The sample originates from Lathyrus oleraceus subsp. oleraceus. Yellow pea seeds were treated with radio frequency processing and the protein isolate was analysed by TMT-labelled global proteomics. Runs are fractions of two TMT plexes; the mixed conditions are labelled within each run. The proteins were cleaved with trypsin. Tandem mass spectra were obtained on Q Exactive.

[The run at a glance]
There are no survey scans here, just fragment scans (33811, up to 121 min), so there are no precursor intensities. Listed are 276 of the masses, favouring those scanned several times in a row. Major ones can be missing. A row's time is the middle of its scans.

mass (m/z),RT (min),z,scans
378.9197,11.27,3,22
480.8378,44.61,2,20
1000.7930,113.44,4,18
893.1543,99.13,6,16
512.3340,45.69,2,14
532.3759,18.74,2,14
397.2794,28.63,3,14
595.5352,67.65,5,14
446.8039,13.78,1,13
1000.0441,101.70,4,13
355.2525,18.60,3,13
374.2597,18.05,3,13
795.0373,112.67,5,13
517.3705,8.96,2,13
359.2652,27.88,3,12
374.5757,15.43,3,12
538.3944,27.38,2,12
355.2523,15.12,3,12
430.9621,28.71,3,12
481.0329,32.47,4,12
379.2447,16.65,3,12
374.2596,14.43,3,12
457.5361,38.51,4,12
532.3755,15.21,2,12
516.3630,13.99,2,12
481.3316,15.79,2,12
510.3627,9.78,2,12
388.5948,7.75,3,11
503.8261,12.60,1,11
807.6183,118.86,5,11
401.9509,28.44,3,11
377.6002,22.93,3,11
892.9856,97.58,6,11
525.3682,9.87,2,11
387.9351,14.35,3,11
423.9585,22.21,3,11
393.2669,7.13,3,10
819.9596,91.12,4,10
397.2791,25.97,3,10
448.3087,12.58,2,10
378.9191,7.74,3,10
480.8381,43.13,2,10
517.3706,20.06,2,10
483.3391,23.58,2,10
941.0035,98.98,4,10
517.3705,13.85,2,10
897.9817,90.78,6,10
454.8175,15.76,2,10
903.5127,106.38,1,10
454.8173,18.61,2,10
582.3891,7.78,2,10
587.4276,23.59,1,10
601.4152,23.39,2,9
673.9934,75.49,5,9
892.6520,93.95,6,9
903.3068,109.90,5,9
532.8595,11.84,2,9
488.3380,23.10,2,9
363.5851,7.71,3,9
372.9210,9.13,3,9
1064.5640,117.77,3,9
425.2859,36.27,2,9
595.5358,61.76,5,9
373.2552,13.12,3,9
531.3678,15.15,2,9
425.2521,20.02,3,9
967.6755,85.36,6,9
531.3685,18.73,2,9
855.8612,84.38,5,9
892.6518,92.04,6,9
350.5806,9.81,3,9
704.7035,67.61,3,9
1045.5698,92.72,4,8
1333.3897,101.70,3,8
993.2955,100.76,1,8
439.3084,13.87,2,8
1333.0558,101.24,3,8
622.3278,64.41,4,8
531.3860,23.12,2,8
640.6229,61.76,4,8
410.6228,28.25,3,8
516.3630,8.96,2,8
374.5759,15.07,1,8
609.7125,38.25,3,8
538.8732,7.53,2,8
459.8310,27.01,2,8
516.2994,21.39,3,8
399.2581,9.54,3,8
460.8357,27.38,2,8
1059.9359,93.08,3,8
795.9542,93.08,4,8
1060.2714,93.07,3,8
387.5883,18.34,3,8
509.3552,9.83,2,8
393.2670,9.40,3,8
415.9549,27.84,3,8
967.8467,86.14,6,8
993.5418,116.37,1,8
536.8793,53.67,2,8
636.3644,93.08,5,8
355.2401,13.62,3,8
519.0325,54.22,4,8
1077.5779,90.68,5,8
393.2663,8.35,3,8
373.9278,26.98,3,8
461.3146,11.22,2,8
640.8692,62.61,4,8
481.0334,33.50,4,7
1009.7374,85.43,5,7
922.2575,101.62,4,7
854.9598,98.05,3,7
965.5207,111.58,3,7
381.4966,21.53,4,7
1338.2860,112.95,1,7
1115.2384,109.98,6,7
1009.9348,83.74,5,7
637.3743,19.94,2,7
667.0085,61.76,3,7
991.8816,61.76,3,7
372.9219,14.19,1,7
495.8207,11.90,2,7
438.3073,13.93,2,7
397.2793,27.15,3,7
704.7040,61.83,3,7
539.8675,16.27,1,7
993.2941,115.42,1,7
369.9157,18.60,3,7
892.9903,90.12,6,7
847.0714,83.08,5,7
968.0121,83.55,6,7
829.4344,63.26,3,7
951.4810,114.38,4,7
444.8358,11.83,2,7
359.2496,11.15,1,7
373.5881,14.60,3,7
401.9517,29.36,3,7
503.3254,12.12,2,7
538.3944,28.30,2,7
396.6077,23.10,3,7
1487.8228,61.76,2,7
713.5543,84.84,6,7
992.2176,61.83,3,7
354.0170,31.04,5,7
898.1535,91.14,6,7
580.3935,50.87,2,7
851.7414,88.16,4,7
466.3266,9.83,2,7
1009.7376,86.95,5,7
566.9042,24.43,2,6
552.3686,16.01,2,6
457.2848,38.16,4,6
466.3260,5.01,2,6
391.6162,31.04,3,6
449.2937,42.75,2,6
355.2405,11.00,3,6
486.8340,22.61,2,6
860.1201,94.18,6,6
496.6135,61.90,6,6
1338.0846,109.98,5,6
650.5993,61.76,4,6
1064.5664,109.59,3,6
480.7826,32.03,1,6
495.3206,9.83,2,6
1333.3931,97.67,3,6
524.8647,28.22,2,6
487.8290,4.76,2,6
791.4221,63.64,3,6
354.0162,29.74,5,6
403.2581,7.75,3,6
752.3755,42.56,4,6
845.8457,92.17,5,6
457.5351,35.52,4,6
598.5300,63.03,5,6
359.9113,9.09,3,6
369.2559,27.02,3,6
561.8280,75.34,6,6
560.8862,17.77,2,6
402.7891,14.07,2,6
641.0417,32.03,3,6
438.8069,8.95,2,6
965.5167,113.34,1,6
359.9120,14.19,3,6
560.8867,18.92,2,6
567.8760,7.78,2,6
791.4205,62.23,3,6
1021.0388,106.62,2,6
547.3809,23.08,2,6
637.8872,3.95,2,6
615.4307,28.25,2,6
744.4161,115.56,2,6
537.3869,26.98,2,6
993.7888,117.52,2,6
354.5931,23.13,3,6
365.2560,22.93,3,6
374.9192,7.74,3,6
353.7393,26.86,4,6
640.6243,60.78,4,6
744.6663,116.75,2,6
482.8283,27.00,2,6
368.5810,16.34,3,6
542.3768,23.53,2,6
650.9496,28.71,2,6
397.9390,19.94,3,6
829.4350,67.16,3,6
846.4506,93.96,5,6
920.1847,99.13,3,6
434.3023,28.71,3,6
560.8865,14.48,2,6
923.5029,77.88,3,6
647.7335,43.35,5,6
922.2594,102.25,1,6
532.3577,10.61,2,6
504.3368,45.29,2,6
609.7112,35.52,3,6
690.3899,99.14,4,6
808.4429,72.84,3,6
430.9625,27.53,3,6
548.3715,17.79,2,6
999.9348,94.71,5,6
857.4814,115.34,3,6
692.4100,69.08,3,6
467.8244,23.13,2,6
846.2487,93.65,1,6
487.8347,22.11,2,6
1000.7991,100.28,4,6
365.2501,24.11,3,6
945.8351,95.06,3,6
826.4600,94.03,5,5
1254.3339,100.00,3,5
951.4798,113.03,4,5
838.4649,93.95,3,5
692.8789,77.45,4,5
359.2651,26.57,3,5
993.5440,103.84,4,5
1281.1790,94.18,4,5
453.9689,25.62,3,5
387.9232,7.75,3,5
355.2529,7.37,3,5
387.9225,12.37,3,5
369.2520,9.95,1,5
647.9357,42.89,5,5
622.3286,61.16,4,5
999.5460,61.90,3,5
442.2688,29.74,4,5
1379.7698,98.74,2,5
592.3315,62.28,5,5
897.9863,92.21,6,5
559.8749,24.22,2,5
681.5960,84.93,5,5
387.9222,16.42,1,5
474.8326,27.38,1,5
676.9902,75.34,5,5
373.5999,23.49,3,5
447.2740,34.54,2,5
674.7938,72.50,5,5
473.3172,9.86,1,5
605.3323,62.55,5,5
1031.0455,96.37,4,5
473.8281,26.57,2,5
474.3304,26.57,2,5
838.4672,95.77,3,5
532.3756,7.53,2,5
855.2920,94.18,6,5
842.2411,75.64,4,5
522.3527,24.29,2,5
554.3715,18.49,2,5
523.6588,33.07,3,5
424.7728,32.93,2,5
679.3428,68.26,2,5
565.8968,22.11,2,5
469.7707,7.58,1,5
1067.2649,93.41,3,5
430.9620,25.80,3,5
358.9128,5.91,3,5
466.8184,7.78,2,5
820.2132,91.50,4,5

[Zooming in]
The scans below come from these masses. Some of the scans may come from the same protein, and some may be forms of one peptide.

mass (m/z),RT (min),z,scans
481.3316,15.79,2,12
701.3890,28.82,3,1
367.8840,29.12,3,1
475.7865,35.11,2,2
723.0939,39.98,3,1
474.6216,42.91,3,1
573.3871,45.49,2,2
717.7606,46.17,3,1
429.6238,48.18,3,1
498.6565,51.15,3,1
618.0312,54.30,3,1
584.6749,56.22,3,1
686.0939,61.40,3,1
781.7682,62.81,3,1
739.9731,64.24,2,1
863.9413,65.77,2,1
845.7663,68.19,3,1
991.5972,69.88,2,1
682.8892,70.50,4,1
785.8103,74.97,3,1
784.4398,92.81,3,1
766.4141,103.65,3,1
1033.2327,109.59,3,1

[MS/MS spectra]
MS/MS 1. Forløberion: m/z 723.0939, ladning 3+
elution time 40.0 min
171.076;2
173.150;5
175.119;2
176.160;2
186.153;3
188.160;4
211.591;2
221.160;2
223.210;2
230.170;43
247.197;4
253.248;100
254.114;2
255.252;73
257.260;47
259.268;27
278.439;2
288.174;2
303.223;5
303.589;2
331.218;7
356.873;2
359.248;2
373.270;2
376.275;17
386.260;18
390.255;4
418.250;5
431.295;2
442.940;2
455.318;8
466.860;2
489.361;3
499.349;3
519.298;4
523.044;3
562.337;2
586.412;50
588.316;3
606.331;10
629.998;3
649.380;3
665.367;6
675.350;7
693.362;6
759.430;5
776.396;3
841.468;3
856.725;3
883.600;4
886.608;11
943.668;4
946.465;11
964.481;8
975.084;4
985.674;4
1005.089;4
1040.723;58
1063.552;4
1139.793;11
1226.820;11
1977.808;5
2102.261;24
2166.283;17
Assigned peaks: 230.170 [tag ion]; 303.223 [a1]; 331.218 [b1]; 359.248 [y1-NH3]; 376.275 [y1]; 390.255 [a2]; 418.250 [b2]; 489.361 [y2]; 519.298 [b3]; 586.412 [y3]; 588.316 [b4-H2O]; 606.331 [b4]; 665.367 [a5]; 675.350 [b5-H2O]; 693.362 [b5]; 776.396 [b6-CH4SO]; 943.668 [y4]; 964.481 [b8-CH4SO]; 1040.723 [y5]; 1063.552 [b9-CH4SO]; 1139.793 [y6]; 1226.820 [y7]
Top candidate: [TMT6plex]-TSTSSM[Oxidation]TSVPK[TMT6plex]PLK[TMT6plex]
P(correct): 99%
Source protein: 26S proteasome non-ATPase regulatory subunit 2 homolog (KIW84_073756, A0A9D4VQC8)

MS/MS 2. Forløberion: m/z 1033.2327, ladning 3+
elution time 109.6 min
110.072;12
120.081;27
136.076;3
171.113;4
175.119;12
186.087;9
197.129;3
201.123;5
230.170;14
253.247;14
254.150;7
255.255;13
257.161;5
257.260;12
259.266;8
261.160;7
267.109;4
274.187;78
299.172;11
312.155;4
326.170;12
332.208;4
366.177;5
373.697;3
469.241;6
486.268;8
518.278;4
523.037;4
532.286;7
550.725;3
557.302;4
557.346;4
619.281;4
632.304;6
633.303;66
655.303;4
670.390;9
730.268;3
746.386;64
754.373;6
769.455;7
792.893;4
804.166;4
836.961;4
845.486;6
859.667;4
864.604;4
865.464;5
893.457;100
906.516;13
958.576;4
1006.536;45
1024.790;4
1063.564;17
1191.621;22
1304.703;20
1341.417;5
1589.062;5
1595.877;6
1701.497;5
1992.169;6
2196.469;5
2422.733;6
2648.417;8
Assigned peaks: 110.072 [imm H]; 120.081 [imm F]; 171.113 [int. LG]; 175.119 [y1]; 186.087 [int. GQ]; 201.123 [int. SL]; 230.170 [tag ion]; 257.161 [y2-NH3]; 261.160 [int. IF]; 267.109 [int. EH]; 274.187 [y2]; 299.172 [int. LGQ]; 312.155 [int. PDV]; 366.177 [int. VEH]; 469.241 [y4-NH3]; 486.268 [y4]; 518.278 [b3]; 557.302 [y5]; 633.303 [b4]; 670.390 [y6]; 746.386 [b5]; 769.455 [y7]; 865.464 [a6]; 893.457 [b6]; 906.516 [y8]; 1006.536 [b7]; 1063.564 [b8]; 1191.621 [b9]; 1304.703 [b10]
Top candidate: [TMT6plex]-SSNDIFLGQLASLVSTTVEHVIAPDVR
P(correct): 99%
Source protein: DUF7906 domain-containing protein (KIW84_040843, A0A9D5AQQ6)

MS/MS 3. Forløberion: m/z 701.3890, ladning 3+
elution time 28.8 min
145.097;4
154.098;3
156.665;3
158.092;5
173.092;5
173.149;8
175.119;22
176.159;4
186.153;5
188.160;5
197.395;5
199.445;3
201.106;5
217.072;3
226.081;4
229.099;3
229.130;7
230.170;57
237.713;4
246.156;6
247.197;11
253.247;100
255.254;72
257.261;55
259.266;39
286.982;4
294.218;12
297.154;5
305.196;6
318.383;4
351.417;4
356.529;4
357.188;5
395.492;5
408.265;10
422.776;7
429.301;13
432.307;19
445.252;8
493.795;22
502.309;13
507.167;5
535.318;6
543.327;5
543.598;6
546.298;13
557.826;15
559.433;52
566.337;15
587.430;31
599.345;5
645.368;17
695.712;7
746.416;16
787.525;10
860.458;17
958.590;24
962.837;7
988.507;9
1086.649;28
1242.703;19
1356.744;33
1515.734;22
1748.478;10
Assigned peaks: 158.092 [y1-NH3]; 175.119 [y1]; 229.130 [y2-NH3]; 230.170 [tag ion]; 246.156 [y2]; 294.218 [b1^2]; 357.188 [y3-NH3]; 408.265 [b3^2]; 445.252 [y4]; 493.795 [b5^2]; 546.298 [y5]; 557.826 [b6^2]; 559.433 [a1]; 587.430 [b1]; 645.368 [y6]; 695.712 [precursor-NH3^3]; 746.416 [y7]; 787.525 [a3]; 860.458 [y8]; 1242.703 [b7]; 1356.744 [b8]; 1515.734 [y14]
Top candidate: [TMT6plex]-K[TMT6plex]PMGNQQNTVTAQAR
P(correct): 99%
Source protein: Pectinesterase (KIW84_070320, A0A9D4VGH9)

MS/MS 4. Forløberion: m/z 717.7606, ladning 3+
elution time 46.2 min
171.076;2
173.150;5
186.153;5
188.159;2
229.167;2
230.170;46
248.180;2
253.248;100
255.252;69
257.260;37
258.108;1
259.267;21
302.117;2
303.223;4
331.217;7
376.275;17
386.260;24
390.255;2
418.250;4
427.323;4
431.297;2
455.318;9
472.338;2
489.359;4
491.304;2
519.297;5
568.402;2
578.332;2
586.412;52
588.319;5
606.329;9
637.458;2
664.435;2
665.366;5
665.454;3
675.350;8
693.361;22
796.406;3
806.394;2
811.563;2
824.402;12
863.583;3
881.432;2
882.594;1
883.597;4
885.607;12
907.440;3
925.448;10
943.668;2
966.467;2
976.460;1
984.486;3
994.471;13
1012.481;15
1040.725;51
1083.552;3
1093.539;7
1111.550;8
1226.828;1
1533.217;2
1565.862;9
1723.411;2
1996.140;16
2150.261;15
Relative to scan 1, this peptide measures about 16.00 Da lighter. Shared peaks include that scan's b4, b5, y1, y2, y3, y4, y5 and y7.
Assigned peaks: 230.170 [tag ion]; 303.223 [a1]; 331.217 [b1]; 376.275 [y1]; 390.255 [a2]; 418.250 [b2]; 472.338 [y4^2]; 489.359 [y2]; 491.304 [a3]; 519.297 [b3]; 568.402 [y3-H2O]; 578.332 [a4]; 586.412 [y3]; 588.319 [b4-H2O]; 606.329 [b4]; 664.435 [y8^2]; 665.366 [a5]; 665.454 [int. PK[TMT6plex]PL]; 675.350 [b5-H2O]; 693.361 [b5]; 796.406 [a6]; 806.394 [b6-H2O]; 824.402 [b6]; 907.440 [b7-H2O]; 925.448 [b7]; 943.668 [y4]; 984.486 [a8]; 994.471 [b8-H2O]; 1012.481 [b8]; 1040.725 [y5]; 1083.552 [a9]; 1093.539 [b9-H2O]; 1111.550 [b9]; 1226.828 [y7]; 1565.862 [b11]
Top candidate: [TMT6plex]-TSTSSMTSVPK[TMT6plex]PLK[TMT6plex]
P(correct): 99%
Source protein: 26S proteasome non-ATPase regulatory subunit 2 homolog (KIW84_073756, A0A9D4VQC8)

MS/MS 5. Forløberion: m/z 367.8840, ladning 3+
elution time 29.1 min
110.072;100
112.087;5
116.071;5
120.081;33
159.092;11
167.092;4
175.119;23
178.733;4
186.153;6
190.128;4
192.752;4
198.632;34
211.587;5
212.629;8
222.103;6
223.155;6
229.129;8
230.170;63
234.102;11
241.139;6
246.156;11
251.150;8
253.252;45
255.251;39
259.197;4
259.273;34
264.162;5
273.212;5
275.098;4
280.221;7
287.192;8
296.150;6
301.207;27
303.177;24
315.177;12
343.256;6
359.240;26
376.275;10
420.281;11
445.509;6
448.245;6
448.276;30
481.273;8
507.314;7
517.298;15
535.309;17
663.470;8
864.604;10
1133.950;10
Assigned peaks: 110.072 [imm H]; 112.087 [imm R-NH3]; 120.081 [imm F]; 175.119 [y1]; 223.155 [int. HL-CO]; 229.129 [y2-NH3]; 230.170 [tag ion]; 246.156 [y2]; 251.150 [int. HL]; 273.212 [a1]; 301.207 [b1]; 359.240 [y3]; 420.281 [a2]; 448.276 [b2]; 507.314 [a3]; 517.298 [b3-H2O]; 535.309 [b3]
Top candidate: [TMT6plex]-AFSAHLAR
P(correct): 75%
Source protein: Pantothenate kinase 2 (KIW84_053366, A0A9D4WQ95), if the peptide is right

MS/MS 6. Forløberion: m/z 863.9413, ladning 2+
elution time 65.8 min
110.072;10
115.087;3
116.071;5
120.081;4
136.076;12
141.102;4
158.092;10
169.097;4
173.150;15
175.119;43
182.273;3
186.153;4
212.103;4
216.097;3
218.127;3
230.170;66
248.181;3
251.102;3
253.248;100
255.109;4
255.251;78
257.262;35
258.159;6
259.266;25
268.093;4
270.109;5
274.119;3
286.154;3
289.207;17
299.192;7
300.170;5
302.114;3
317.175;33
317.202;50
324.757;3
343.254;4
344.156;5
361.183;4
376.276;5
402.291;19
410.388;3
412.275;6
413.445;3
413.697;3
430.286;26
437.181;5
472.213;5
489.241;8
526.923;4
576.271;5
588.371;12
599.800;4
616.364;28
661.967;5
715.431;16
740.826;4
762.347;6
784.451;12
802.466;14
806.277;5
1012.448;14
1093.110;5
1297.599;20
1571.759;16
Assigned peaks: 136.076 [imm Y]; 158.092 [y1-NH3]; 175.119 [y1]; 230.170 [tag ion]; 289.207 [a1]; 317.202 [b1]; 344.156 [y3-NH3]; 361.183 [y3]; 402.291 [a2]; 412.275 [b2-H2O]; 430.286 [b2]; 437.181 [int. SYW]; 472.213 [y4-NH3]; 489.241 [y4]; 576.271 [y5]; 588.371 [a3]; 616.364 [b3]; 715.431 [b4]; 762.347 [y6]; 784.451 [b5-H2O]; 802.466 [b5]; 1012.448 [y8]; 1297.599 [y10]
Top candidate: [TMT6plex]-SIWVSYWSQADR
P(correct): 99%
Source protein: Catalase (P25890)

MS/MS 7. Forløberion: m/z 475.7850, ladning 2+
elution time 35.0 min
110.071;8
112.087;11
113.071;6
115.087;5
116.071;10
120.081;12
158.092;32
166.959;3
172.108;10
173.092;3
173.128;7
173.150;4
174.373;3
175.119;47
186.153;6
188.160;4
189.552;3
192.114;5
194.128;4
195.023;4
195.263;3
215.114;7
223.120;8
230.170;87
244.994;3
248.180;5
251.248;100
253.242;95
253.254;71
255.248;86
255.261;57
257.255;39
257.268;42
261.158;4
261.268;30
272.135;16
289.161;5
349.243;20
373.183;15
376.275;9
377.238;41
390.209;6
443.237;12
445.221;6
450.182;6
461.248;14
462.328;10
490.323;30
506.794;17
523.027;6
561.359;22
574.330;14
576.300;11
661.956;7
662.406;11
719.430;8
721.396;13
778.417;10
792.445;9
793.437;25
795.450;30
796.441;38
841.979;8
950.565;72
Assigned peaks: 112.087 [imm R-NH3]; 120.081 [imm F]; 158.092 [y1-NH3]; 175.119 [y1]; 215.114 [y2-NH3]; 230.170 [tag ion]; 272.135 [y3-NH3]; 289.161 [y3]; 349.243 [a1]; 373.183 [y4-NH3]; 377.238 [b1]; 390.209 [y4]; 443.237 [y5-H2O]; 461.248 [y5]; 462.328 [a2]; 490.323 [b2]; 561.359 [b3]; 574.330 [y6]; 662.406 [b4]; 719.430 [b5]; 950.565 [precursor]
Top candidate: [TMT6plex]-FIATGGR
P(correct): 99%
Source protein: phosphoribosylamine--glycine ligase (KIW84_024242, A0A9D4YL01)

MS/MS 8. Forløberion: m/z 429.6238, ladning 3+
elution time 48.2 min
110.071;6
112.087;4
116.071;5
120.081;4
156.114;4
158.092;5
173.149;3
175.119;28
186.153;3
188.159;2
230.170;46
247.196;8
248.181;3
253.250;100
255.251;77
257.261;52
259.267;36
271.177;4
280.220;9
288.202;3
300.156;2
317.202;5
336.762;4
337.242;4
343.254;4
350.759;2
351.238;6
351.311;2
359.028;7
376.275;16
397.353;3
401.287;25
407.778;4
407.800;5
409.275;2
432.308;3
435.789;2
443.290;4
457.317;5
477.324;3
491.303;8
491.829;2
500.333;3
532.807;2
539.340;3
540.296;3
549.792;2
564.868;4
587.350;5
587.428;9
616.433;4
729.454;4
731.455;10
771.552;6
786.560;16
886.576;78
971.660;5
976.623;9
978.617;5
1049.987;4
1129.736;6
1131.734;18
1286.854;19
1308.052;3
Assigned peaks: 112.087 [imm R-NH3]; 158.092 [y1-NH3]; 175.119 [y1]; 230.170 [tag ion]; 271.177 [y2-NH3]; 288.202 [y2]; 300.156 [int. LAD]; 350.759 [b2^2]; 401.287 [y3]; 500.333 [b5^2]; 587.350 [y5]; 587.428 [b1]; 771.552 [b3]; 886.576 [b4]; 1286.854 [precursor]
Top candidate: [TMT6plex]-K[TMT6plex]LADLLR
P(correct): 70%
Lower-ranked matches: [TMT6plex]-K[TMT6plex]IADLLR [30%]
Mass alone cannot separate the I and L versions.
Source protein: Heat shock protein 83 (KIW84_033455, A0A9D4Y1D3)

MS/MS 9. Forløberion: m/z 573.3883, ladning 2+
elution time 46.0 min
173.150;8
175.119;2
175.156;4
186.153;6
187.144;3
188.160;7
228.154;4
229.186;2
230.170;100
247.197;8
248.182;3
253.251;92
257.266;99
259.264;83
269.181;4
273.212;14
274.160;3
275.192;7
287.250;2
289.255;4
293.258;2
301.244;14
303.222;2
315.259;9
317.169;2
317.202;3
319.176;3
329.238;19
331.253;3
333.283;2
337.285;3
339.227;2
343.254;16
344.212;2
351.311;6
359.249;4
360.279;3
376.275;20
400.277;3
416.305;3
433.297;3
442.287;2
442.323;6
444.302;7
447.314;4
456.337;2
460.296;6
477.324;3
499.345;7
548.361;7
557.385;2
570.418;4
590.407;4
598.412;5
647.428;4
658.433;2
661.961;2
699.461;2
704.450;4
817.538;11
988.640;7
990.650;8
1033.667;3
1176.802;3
Assigned peaks: 230.170 [tag ion]; 301.244 [a1]; 329.238 [b1]; 344.212 [y5-NH3^2]; 359.249 [y1-NH3]; 376.275 [y1]; 442.323 [b2]; 447.314 [y2]; 499.345 [b3]; 548.361 [y3]; 570.418 [a4]; 598.412 [b4]; 647.428 [y4]; 699.461 [b5]; 704.450 [y5]; 817.538 [y6]
Top candidate: [TMT6plex]-VLGVTAK[TMT6plex]
P(correct): 90%
Source protein: phosphoribosylamine--glycine ligase (KIW84_024242, A0A9D4YL01)

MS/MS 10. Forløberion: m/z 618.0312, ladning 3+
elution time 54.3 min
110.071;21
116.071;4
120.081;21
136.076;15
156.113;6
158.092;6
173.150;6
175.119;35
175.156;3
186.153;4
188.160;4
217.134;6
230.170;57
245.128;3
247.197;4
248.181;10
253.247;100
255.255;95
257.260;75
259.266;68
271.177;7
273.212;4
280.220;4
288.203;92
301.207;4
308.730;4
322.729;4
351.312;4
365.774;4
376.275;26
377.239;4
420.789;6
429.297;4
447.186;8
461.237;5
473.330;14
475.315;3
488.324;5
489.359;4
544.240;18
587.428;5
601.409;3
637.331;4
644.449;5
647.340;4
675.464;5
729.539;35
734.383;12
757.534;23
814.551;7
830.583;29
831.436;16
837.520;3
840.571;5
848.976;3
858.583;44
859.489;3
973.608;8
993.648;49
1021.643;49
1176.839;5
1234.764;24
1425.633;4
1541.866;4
Assigned peaks: 120.081 [imm F]; 136.076 [imm Y]; 158.092 [y1-NH3]; 175.119 [y1]; 230.170 [tag ion]; 271.177 [y2-NH3]; 288.203 [y2]; 322.729 [b2^2]; 420.789 [b4-H2O^2]; 447.186 [int. PFSD]; 544.240 [int. PPFSD]; 587.428 [b1]; 637.331 [y5]; 644.449 [b2]; 729.539 [a3]; 734.383 [y6]; 757.534 [b3]; 830.583 [a4]; 831.436 [y7]; 840.571 [b4-H2O]; 858.583 [b4]; 993.648 [a5]; 1021.643 [b5]
Top candidate: [TMT6plex]-K[TMT6plex]GLTYPPFSDIR
P(correct): 99%
Source protein: Malic enzyme (KIW84_070459, A0A9D4ZTM9)

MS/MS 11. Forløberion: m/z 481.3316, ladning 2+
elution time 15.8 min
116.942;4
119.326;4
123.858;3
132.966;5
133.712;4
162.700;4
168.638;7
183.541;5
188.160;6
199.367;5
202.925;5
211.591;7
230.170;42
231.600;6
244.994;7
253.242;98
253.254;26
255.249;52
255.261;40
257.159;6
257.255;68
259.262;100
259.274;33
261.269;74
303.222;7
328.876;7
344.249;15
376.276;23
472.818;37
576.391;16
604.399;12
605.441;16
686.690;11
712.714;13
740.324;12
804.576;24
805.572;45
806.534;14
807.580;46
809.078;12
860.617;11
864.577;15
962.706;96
Assigned peaks: no ion series assigned
Top candidate: unidentified

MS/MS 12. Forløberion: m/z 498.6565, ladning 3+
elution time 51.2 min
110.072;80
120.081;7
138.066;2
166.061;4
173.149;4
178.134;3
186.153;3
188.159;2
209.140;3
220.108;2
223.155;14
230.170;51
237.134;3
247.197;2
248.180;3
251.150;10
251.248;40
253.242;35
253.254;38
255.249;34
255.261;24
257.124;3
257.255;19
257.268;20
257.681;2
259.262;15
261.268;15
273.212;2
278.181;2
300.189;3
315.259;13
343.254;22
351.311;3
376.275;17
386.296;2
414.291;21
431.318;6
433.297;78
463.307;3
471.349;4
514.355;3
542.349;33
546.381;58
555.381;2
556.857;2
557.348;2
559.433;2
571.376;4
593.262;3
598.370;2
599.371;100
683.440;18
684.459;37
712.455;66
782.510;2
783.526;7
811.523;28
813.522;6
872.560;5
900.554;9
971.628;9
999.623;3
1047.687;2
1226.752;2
Assigned peaks: 110.072 [imm H]; 209.140 [int. VH-CO]; 223.155 [int. HL-CO]; 230.170 [tag ion]; 237.134 [int. VH]; 251.150 [int. HL]; 257.124 [int. AQG]; 315.259 [a1]; 343.254 [b1]; 376.275 [y1]; 386.296 [a2]; 414.291 [b2]; 433.297 [y2]; 514.355 [a3]; 542.349 [b3]; 546.381 [y3]; 571.376 [a4]; 599.371 [b4]; 683.440 [y4]; 684.459 [a5]; 712.455 [b5]; 782.510 [y5]; 783.526 [a6]; 811.523 [b6]
Top candidate: [TMT6plex]-IAQGLVHLGK[TMT6plex]
P(correct): 99%
Source protein: 26S proteasome non-ATPase regulatory subunit 2 homolog (KIW84_073756, A0A9D4VQC8)

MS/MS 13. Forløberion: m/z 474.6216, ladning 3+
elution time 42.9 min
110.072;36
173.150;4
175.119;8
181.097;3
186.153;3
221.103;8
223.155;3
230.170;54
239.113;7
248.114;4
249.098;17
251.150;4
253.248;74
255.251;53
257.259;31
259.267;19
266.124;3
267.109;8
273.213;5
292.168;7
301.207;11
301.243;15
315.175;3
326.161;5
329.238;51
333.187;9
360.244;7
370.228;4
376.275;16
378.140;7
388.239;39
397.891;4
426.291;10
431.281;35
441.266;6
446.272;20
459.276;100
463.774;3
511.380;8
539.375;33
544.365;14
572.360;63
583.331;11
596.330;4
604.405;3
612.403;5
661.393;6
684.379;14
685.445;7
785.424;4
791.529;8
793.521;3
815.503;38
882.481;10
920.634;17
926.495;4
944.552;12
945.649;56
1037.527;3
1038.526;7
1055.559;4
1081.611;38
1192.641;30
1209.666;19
Assigned peaks: 110.072 [imm H]; 175.119 [y1]; 230.170 [tag ion]; 292.168 [y5^2]; 301.243 [a1]; 315.175 [y3-H2O]; 329.238 [b1]; 333.187 [y3]; 426.291 [b2]; 446.272 [y4]; 511.380 [a3]; 539.375 [b3]; 583.331 [y5]; 684.379 [y6]; 785.424 [y7]; 882.481 [y8]
Top candidate: [TMT6plex]-VPIPTTHLSAR with an M+1 precursor
P(correct): 99%
Source protein: Catalase (P25890)

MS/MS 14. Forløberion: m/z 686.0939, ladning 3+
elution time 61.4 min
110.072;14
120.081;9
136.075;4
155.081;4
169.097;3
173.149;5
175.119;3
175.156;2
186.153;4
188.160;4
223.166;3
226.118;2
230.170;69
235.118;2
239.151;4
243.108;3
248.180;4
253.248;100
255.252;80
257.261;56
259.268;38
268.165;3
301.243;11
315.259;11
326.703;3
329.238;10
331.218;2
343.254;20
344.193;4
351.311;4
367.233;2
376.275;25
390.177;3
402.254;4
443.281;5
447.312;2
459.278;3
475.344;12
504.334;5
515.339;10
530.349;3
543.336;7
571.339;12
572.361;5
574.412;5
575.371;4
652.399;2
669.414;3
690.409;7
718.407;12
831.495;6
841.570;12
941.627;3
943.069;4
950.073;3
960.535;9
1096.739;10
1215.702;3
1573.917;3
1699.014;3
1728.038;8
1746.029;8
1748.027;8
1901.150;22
Assigned peaks: 120.081 [imm F]; 230.170 [tag ion]; 268.165 [int. PGI]; 301.243 [a1]; 329.238 [b1]; 367.233 [int. PGIV]; 376.275 [y1]; 390.177 [int. NQF]; 443.281 [b2]; 475.344 [y2]; 571.339 [b3]; 574.412 [y3]; 690.409 [a4]; 718.407 [b4]; 831.495 [b5]; 841.570 [y6]; 960.535 [b6]; 1096.739 [y8]; 1215.702 [b8]; 1728.038 [y13]
Top candidate: [TMT6plex]-VNQFIEVRPGIVVK[TMT6plex]
P(correct): 99%
Source protein: protein-synthesizing GTPase (KIW84_010180, A0A9D4YLI5)

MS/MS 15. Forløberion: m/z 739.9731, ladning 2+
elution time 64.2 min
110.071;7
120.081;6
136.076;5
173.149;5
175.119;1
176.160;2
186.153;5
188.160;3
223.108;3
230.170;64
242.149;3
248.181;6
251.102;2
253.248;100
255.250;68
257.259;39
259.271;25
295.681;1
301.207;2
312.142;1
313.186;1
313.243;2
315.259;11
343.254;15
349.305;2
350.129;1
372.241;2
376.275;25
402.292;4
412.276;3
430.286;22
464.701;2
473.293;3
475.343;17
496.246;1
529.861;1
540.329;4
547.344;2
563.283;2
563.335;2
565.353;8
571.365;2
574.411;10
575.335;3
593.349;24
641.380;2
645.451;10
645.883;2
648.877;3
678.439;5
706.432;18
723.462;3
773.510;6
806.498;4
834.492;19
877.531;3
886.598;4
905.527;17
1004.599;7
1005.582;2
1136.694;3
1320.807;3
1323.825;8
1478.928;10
Assigned peaks: 136.076 [imm Y]; 230.170 [tag ion]; 315.259 [a1]; 343.254 [b1]; 376.275 [y1]; 402.292 [a2]; 412.276 [b2-H2O]; 430.286 [b2]; 475.343 [y2]; 565.353 [a3]; 575.335 [b3-H2O]; 593.349 [b3]; 678.439 [a4]; 706.432 [b4]; 773.510 [y5]; 886.598 [y6]; 1004.599 [b7]; 1136.694 [y8]; 1478.928 [precursor]
Top candidate: [TMT6plex]-ISYINAIVK[TMT6plex]
P(correct): 75%

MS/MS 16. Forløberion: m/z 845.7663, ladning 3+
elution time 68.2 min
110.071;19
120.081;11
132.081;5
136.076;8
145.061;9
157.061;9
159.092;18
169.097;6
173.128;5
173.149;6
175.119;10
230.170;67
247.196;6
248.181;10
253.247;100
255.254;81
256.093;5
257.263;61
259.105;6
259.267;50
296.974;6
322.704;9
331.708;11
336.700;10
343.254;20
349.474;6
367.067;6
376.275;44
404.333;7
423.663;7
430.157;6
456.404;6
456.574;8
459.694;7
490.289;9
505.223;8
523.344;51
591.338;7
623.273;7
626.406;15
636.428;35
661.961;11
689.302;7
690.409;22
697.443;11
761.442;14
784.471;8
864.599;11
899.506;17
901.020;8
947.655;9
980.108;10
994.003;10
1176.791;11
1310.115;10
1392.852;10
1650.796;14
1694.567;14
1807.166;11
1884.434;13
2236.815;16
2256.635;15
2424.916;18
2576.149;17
Assigned peaks: 120.081 [imm F]; 159.092 [imm W]; 230.170 [tag ion]; 259.105 [int. SGN]; 343.254 [b1]; 376.275 [y1]; 490.289 [b2]; 523.344 [y2]; 591.338 [b3]; 626.406 [b4-CH4SO]; 636.428 [y3]; 690.409 [b4]; 697.443 [b5-CH4SO]; 761.442 [b5]; 784.471 [b6-CH4SO]; 899.506 [b7-CH4SO]
Top candidate: [TMT6plex]-LM[Oxidation]TVASDSSSSGSSGNWLFK[TMT6plex]
P(correct): 90%
Source protein: 26S proteasome non-ATPase regulatory subunit 2 homolog (KIW84_073756, A0A9D4VQC8)

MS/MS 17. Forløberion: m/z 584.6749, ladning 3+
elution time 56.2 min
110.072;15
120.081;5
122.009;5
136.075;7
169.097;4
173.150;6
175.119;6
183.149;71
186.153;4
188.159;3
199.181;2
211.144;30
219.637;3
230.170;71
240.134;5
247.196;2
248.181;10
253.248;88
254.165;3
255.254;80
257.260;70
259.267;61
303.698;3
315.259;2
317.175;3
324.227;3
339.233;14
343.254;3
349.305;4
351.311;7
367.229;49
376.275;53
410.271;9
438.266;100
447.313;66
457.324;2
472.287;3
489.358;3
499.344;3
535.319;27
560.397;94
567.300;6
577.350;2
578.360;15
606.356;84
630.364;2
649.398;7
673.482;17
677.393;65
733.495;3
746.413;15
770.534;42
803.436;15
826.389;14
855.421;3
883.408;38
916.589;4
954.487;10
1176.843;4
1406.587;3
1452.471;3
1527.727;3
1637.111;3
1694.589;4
Assigned peaks: 110.072 [imm H]; 169.097 [int. AP]; 183.149 [int. PI-CO]; 211.144 [int. PI]; 219.637 [b2^2]; 230.170 [tag ion]; 240.134 [int. APA]; 324.227 [int. PIL]; 339.233 [a1]; 367.229 [b1]; 376.275 [y1]; 410.271 [a2]; 438.266 [b2]; 447.313 [y2]; 535.319 [b3]; 560.397 [y3]; 578.360 [a4]; 606.356 [b4]; 649.398 [a5]; 673.482 [y4]; 677.393 [b5]; 770.534 [y5]; 826.389 [b6]; 855.421 [a7]; 883.408 [b7]
Top candidate: [+229.1629]-HAPAAC[+45.9877]GVPILAK[+229.1629]
P(correct): 90%
Source protein: allantoinase (KIW84_015483, A0A9D5H0T8)

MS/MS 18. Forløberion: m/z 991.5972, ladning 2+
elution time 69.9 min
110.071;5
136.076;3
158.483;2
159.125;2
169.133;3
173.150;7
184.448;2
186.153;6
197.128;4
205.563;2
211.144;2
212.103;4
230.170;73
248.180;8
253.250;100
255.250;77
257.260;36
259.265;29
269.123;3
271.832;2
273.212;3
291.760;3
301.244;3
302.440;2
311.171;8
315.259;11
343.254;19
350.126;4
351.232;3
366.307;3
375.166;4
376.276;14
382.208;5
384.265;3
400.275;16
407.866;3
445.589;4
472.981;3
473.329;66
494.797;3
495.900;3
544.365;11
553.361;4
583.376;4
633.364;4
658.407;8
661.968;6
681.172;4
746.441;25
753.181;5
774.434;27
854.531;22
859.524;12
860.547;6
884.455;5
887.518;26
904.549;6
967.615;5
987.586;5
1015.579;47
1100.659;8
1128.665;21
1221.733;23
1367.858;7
Assigned peaks: 136.076 [imm Y]; 230.170 [tag ion]; 269.123 [int. GPN]; 311.171 [int. PVN]; 315.259 [a1]; 343.254 [b1]; 375.166 [int. PNY]; 376.276 [y1]; 382.208 [int. PVNA]; 400.275 [b2]; 473.329 [y2]; 544.365 [y3]; 658.407 [y4]; 746.441 [a5]; 774.434 [b5]; 854.531 [y6]; 859.524 [a6]; 887.518 [b6]; 967.615 [y7]; 987.586 [a7]; 1015.579 [b7]; 1128.665 [b8]
Top candidate: [TMT6plex]-LGPNYLQLPVNAPK[TMT6plex]
P(correct): 99%
Source protein: Catalase (P25890)

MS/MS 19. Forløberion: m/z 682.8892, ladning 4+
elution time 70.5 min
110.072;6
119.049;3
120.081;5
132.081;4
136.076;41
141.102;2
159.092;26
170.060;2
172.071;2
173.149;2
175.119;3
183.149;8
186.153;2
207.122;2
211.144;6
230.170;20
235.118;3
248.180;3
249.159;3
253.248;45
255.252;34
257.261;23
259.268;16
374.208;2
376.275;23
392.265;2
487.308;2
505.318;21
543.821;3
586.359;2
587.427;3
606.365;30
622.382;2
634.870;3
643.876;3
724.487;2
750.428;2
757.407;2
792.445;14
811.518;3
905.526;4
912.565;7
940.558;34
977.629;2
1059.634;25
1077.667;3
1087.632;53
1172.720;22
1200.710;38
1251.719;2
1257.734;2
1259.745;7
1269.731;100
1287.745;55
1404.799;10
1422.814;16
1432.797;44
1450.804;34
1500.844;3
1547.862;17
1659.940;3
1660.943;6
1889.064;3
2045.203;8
Assigned peaks: 110.072 [imm H]; 120.081 [imm F]; 136.076 [imm Y]; 159.092 [imm W]; 183.149 [int. PI-CO]; 211.144 [int. PI]; 230.170 [tag ion]; 374.208 [int. YPI]; 376.275 [y1]; 487.308 [y2-H2O]; 505.318 [y2]; 587.427 [b1]; 606.365 [y3]; 724.487 [b2]; 792.445 [y4]; 811.518 [b3]; 905.526 [y5]; 912.565 [a4]; 940.558 [b4]; 1059.634 [a5]; 1087.632 [b5]; 1172.720 [a6]; 1200.710 [b6]; 1259.745 [a7]; 1269.731 [b7-H2O]; 1287.745 [b7]; 1422.814 [a8]; 1432.797 [b8-H2O]; 1450.804 [b8]; 1547.862 [b9]; 1660.943 [b10]
Top candidate: [TMT6plex]-K[TMT6plex]HSEFISYPIYLWTEK[TMT6plex]
P(correct): 99%
Source protein: Heat shock protein 83 (KIW84_033455, A0A9D4Y1D3)

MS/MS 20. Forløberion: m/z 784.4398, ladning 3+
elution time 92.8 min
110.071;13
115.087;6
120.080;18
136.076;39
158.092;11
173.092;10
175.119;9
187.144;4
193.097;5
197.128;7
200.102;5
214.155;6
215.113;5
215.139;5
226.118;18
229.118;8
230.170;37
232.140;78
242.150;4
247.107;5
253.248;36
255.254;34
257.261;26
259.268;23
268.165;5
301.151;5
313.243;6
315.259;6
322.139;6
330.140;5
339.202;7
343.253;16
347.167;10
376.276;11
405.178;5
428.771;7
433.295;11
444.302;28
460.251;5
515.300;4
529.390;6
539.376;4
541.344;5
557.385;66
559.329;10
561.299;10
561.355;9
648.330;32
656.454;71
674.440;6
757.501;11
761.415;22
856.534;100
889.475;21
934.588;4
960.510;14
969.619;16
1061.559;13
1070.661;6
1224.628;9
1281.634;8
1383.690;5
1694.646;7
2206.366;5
Assigned peaks: 136.076 [imm Y]; 158.092 [y1-NH3]; 173.092 [int. TA]; 175.119 [y1]; 187.144 [int. TL-CO]; 197.128 [int. TL-H2O]; 200.102 [int. AQ]; 214.155 [int. QI-CO]; 215.113 [y2-NH3]; 215.139 [int. TL]; 229.118 [int. VE]; 230.170 [tag ion]; 232.140 [y2]; 242.150 [int. QI]; 301.151 [int. TAQ]; 315.259 [a1]; 322.139 [int. TGY]; 330.140 [y3-NH3]; 343.253 [b1]; 347.167 [y3]; 444.302 [b2]; 460.251 [y4]; 529.390 [a3]; 539.376 [b3-H2O]; 557.385 [b3]; 561.299 [y5]; 648.330 [y6]; 656.454 [b4]; 761.415 [y7]; 856.534 [b6]; 889.475 [y8]; 960.510 [y9]; 969.619 [b7]; 1061.559 [y10]; 1070.661 [b8]; 1224.628 [y11]; 1281.634 [y12]
Top candidate: [TMT6plex]-ITLVEALTGYTAQISTLDGR
P(correct): 99%
Source protein: J domain-containing protein (KIW84_076706, A0A9D5A1I4)

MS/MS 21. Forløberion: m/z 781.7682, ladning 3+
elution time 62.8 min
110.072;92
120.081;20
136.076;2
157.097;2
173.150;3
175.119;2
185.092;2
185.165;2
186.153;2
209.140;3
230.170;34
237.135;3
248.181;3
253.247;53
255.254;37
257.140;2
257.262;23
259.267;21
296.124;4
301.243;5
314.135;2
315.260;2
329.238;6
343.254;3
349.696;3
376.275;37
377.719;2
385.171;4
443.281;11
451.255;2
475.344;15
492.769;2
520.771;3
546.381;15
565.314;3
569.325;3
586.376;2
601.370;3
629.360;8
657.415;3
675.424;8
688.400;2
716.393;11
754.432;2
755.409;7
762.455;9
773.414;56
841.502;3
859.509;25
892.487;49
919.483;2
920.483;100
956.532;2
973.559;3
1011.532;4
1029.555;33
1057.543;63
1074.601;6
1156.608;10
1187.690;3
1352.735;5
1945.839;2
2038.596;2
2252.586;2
Assigned peaks: 110.072 [imm H]; 120.081 [imm F]; 157.097 [int. PS-CO]; 185.092 [int. PS]; 209.140 [int. HV-CO]; 230.170 [tag ion]; 237.135 [int. HV]; 296.124 [int. PSE-H2O]; 301.243 [a1]; 314.135 [int. PSE]; 329.238 [b1]; 376.275 [y1]; 385.171 [int. PSEA]; 443.281 [b2]; 475.344 [y2]; 546.381 [y3]; 601.370 [a3]; 629.360 [b3]; 657.415 [y4-H2O]; 675.424 [y4]; 688.400 [a4]; 716.393 [b4]; 755.409 [b5-H2O]; 762.455 [y5]; 773.414 [b5]; 841.502 [y6-H2O]; 859.509 [y6]; 892.487 [a6]; 920.483 [b6]; 956.532 [y7-NH3]; 973.559 [y7]; 1057.543 [b7]; 1074.601 [y8]; 1156.608 [b8]; 1187.690 [y9]; 1352.735 [b10-H2O]
Top candidate: [TMT6plex]-VNWSGFHVITNPSEAVK[TMT6plex]
P(correct): 99%
Source protein: Pectinesterase (KIW84_070320, A0A9D4VGH9)

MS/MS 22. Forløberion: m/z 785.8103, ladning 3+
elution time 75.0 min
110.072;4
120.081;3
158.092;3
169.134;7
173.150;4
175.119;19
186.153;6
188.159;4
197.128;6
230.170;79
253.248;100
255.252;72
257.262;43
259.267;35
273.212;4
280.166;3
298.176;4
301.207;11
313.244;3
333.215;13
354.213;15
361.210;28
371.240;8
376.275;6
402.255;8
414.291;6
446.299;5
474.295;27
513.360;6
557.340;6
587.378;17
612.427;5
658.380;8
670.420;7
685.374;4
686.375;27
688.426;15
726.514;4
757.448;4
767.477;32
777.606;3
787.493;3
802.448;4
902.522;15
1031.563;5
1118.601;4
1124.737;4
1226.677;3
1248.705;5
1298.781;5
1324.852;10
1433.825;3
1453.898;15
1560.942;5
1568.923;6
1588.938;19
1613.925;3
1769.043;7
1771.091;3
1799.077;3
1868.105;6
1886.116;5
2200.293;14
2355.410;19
Assigned peaks: 158.092 [y1-NH3]; 175.119 [y1]; 230.170 [tag ion]; 280.166 [int. PLS-H2O]; 298.176 [int. PLS]; 333.215 [a1]; 354.213 [y3-NH3]; 361.210 [b1]; 371.240 [y3]; 446.299 [a2]; 474.295 [b2]; 557.340 [y5]; 587.378 [b3]; 670.420 [y6]; 688.426 [b4]; 767.477 [y7]; 787.493 [b5]; 902.522 [b6]; 1031.563 [b7]; 1118.601 [b8]; 1124.737 [y8]; 1324.852 [y10]; 1453.898 [y11]; 1560.942 [a10]; 1568.923 [y12]; 1588.938 [b10]; 1769.043 [y14]; 1771.091 [a12]; 1799.077 [b12]; 1868.105 [b13-H2O]; 1886.116 [b13]; 2355.410 [precursor]
Top candidate: [TMT6plex]-MLLTVDESLK[TMT6plex]PLSVPVR
P(correct): 99%
Source protein: 26S proteasome non-ATPase regulatory subunit 2 homolog (KIW84_073756, A0A9D4VQC8)

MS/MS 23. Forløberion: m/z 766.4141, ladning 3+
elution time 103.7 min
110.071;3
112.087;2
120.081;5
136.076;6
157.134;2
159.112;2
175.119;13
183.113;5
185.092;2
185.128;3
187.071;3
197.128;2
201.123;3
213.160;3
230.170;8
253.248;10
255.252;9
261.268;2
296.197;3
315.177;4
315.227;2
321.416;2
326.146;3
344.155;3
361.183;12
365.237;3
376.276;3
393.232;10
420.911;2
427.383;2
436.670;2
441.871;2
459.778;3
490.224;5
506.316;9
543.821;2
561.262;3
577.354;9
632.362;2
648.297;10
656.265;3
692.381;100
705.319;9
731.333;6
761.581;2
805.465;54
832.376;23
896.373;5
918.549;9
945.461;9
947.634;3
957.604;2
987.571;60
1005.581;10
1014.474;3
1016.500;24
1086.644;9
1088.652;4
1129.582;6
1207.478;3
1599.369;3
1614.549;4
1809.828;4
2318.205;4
Assigned peaks: 112.087 [imm R-NH3]; 136.076 [imm Y]; 157.134 [int. LA-CO]; 175.119 [y1]; 183.113 [int. LS-H2O]; 185.128 [int. LA]; 187.071 [int. AD]; 201.123 [int. LS]; 213.160 [int. VL]; 230.170 [tag ion]; 344.155 [y3-NH3]; 361.183 [y3]; 365.237 [a1]; 393.232 [b1]; 490.224 [y4]; 506.316 [b2]; 561.262 [y5]; 577.354 [b3]; 648.297 [y6]; 692.381 [b4]; 731.333 [y7-CH4SO]; 805.465 [b5]; 832.376 [y8-CH4SO]; 896.373 [y8]; 918.549 [b6]; 945.461 [y9-CH4SO]; 987.571 [b7-H2O]; 1005.581 [b7]; 1016.500 [y10-CH4SO]; 1086.644 [b8-H2O]; 1129.582 [y11-CH4SO]
Top candidate: [TMT6plex]-YLADILSVLALTM[Oxidation]SAEGER
P(correct): 99%
Source protein: 26S proteasome non-ATPase regulatory subunit 2 homolog (KIW84_073756, A0A9D4VQC8)

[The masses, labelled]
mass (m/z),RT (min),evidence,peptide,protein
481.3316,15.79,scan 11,unassigned,-
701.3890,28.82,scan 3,[TMT6plex]-K[TMT6plex]PMGNQQNTVTAQAR,Pectinesterase (A0A9D4VGH9)
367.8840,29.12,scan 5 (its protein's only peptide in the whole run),[TMT6plex]-AFSAHLAR (uncertain),"Pantothenate kinase 2 (A0A9D4WQ95), if the peptide is right (rests on one peptide)"
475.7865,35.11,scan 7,[TMT6plex]-FIATGGR,phosphoribosylamine--glycine ligase (A0A9D4YL01)
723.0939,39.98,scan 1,[TMT6plex]-TSTSSM[Oxidation]TSVPK[TMT6plex]PLK[TMT6plex],26S proteasome non-ATPase regulatory subunit 2 homolog (A0A9D4VQC8)
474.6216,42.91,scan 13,[TMT6plex]-VPIPTTHLSAR with an M+1 precursor,Catalase (P25890)
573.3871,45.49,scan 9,[TMT6plex]-VLGVTAK[TMT6plex],phosphoribosylamine--glycine ligase (A0A9D4YL01)
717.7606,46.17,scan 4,[TMT6plex]-TSTSSMTSVPK[TMT6plex]PLK[TMT6plex],26S proteasome non-ATPase regulatory subunit 2 homolog (A0A9D4VQC8)
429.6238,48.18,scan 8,[TMT6plex]-K[TMT6plex]LADLLR (I or L uncertain),Heat shock protein 83 (A0A9D4Y1D3)
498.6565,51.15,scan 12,[TMT6plex]-IAQGLVHLGK[TMT6plex],26S proteasome non-ATPase regulatory subunit 2 homolog (A0A9D4VQC8)
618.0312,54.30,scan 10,[TMT6plex]-K[TMT6plex]GLTYPPFSDIR,Malic enzyme (A0A9D4ZTM9)
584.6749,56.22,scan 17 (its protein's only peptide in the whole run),[+229.1629]-HAPAAC[+45.9877]GVPILAK[+229.1629],allantoinase (A0A9D5H0T8) (rests on one peptide)
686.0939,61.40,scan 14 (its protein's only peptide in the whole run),[TMT6plex]-VNQFIEVRPGIVVK[TMT6plex],protein-synthesizing GTPase (A0A9D4YLI5) (rests on one peptide)
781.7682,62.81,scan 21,[TMT6plex]-VNWSGFHVITNPSEAVK[TMT6plex],Pectinesterase (A0A9D4VGH9)
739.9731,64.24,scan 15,[TMT6plex]-ISYINAIVK[TMT6plex] (uncertain),-
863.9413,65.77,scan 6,[TMT6plex]-SIWVSYWSQADR,Catalase (P25890)
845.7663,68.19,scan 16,[TMT6plex]-LM[Oxidation]TVASDSSSSGSSGNWLFK[TMT6plex],26S proteasome non-ATPase regulatory subunit 2 homolog (A0A9D4VQC8)
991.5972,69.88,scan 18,[TMT6plex]-LGPNYLQLPVNAPK[TMT6plex],Catalase (P25890)
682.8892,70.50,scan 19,[TMT6plex]-K[TMT6plex]HSEFISYPIYLWTEK[TMT6plex],Heat shock protein 83 (A0A9D4Y1D3)
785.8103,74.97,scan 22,[TMT6plex]-MLLTVDESLK[TMT6plex]PLSVPVR,26S proteasome non-ATPase regulatory subunit 2 homolog (A0A9D4VQC8)
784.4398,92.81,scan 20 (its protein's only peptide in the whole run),[TMT6plex]-ITLVEALTGYTAQISTLDGR,J domain-containing protein (A0A9D5A1I4) (rests on one peptide)
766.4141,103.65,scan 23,[TMT6plex]-YLADILSVLALTM[Oxidation]SAEGER,26S proteasome non-ATPase regulatory subunit 2 homolog (A0A9D4VQC8)
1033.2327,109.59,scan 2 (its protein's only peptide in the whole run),[TMT6plex]-SSNDIFLGQLASLVSTTVEHVIAPDVR,DUF7906 domain-containing protein (A0A9D5AQQ6) (rests on one peptide)

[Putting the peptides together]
- Scans 1, 4, 12, 16, 22 and 23: 5 peptides of 26S proteasome non-ATPase regulatory subunit 2 homolog (KIW84_073756, A0A9D4VQC8). These scans cover residues 72-85, 109-127, 382-401, 741-750 and 806-822 of its 886 residues.
- Scans 3 and 21: 2 peptides of Pectinesterase (KIW84_070320, A0A9D4VGH9). These scans cover residues 392-406 and 495-511 of its 535 residues.
- Scans 6, 13 and 18: 3 peptides of Catalase (P25890). These scans cover residues 356-369, 406-416 and 467-478 of its 494 residues.
- Scans 7 and 9: 2 peptides of phosphoribosylamine--glycine ligase (KIW84_024242, A0A9D4YL01). These scans cover residues 473-486 of its 527 residues.
- Scans 8 and 19: 2 peptides of Heat shock protein 83 (KIW84_033455, A0A9D4Y1D3). These scans cover residues 197-212 and 428-434 of its 698 residues.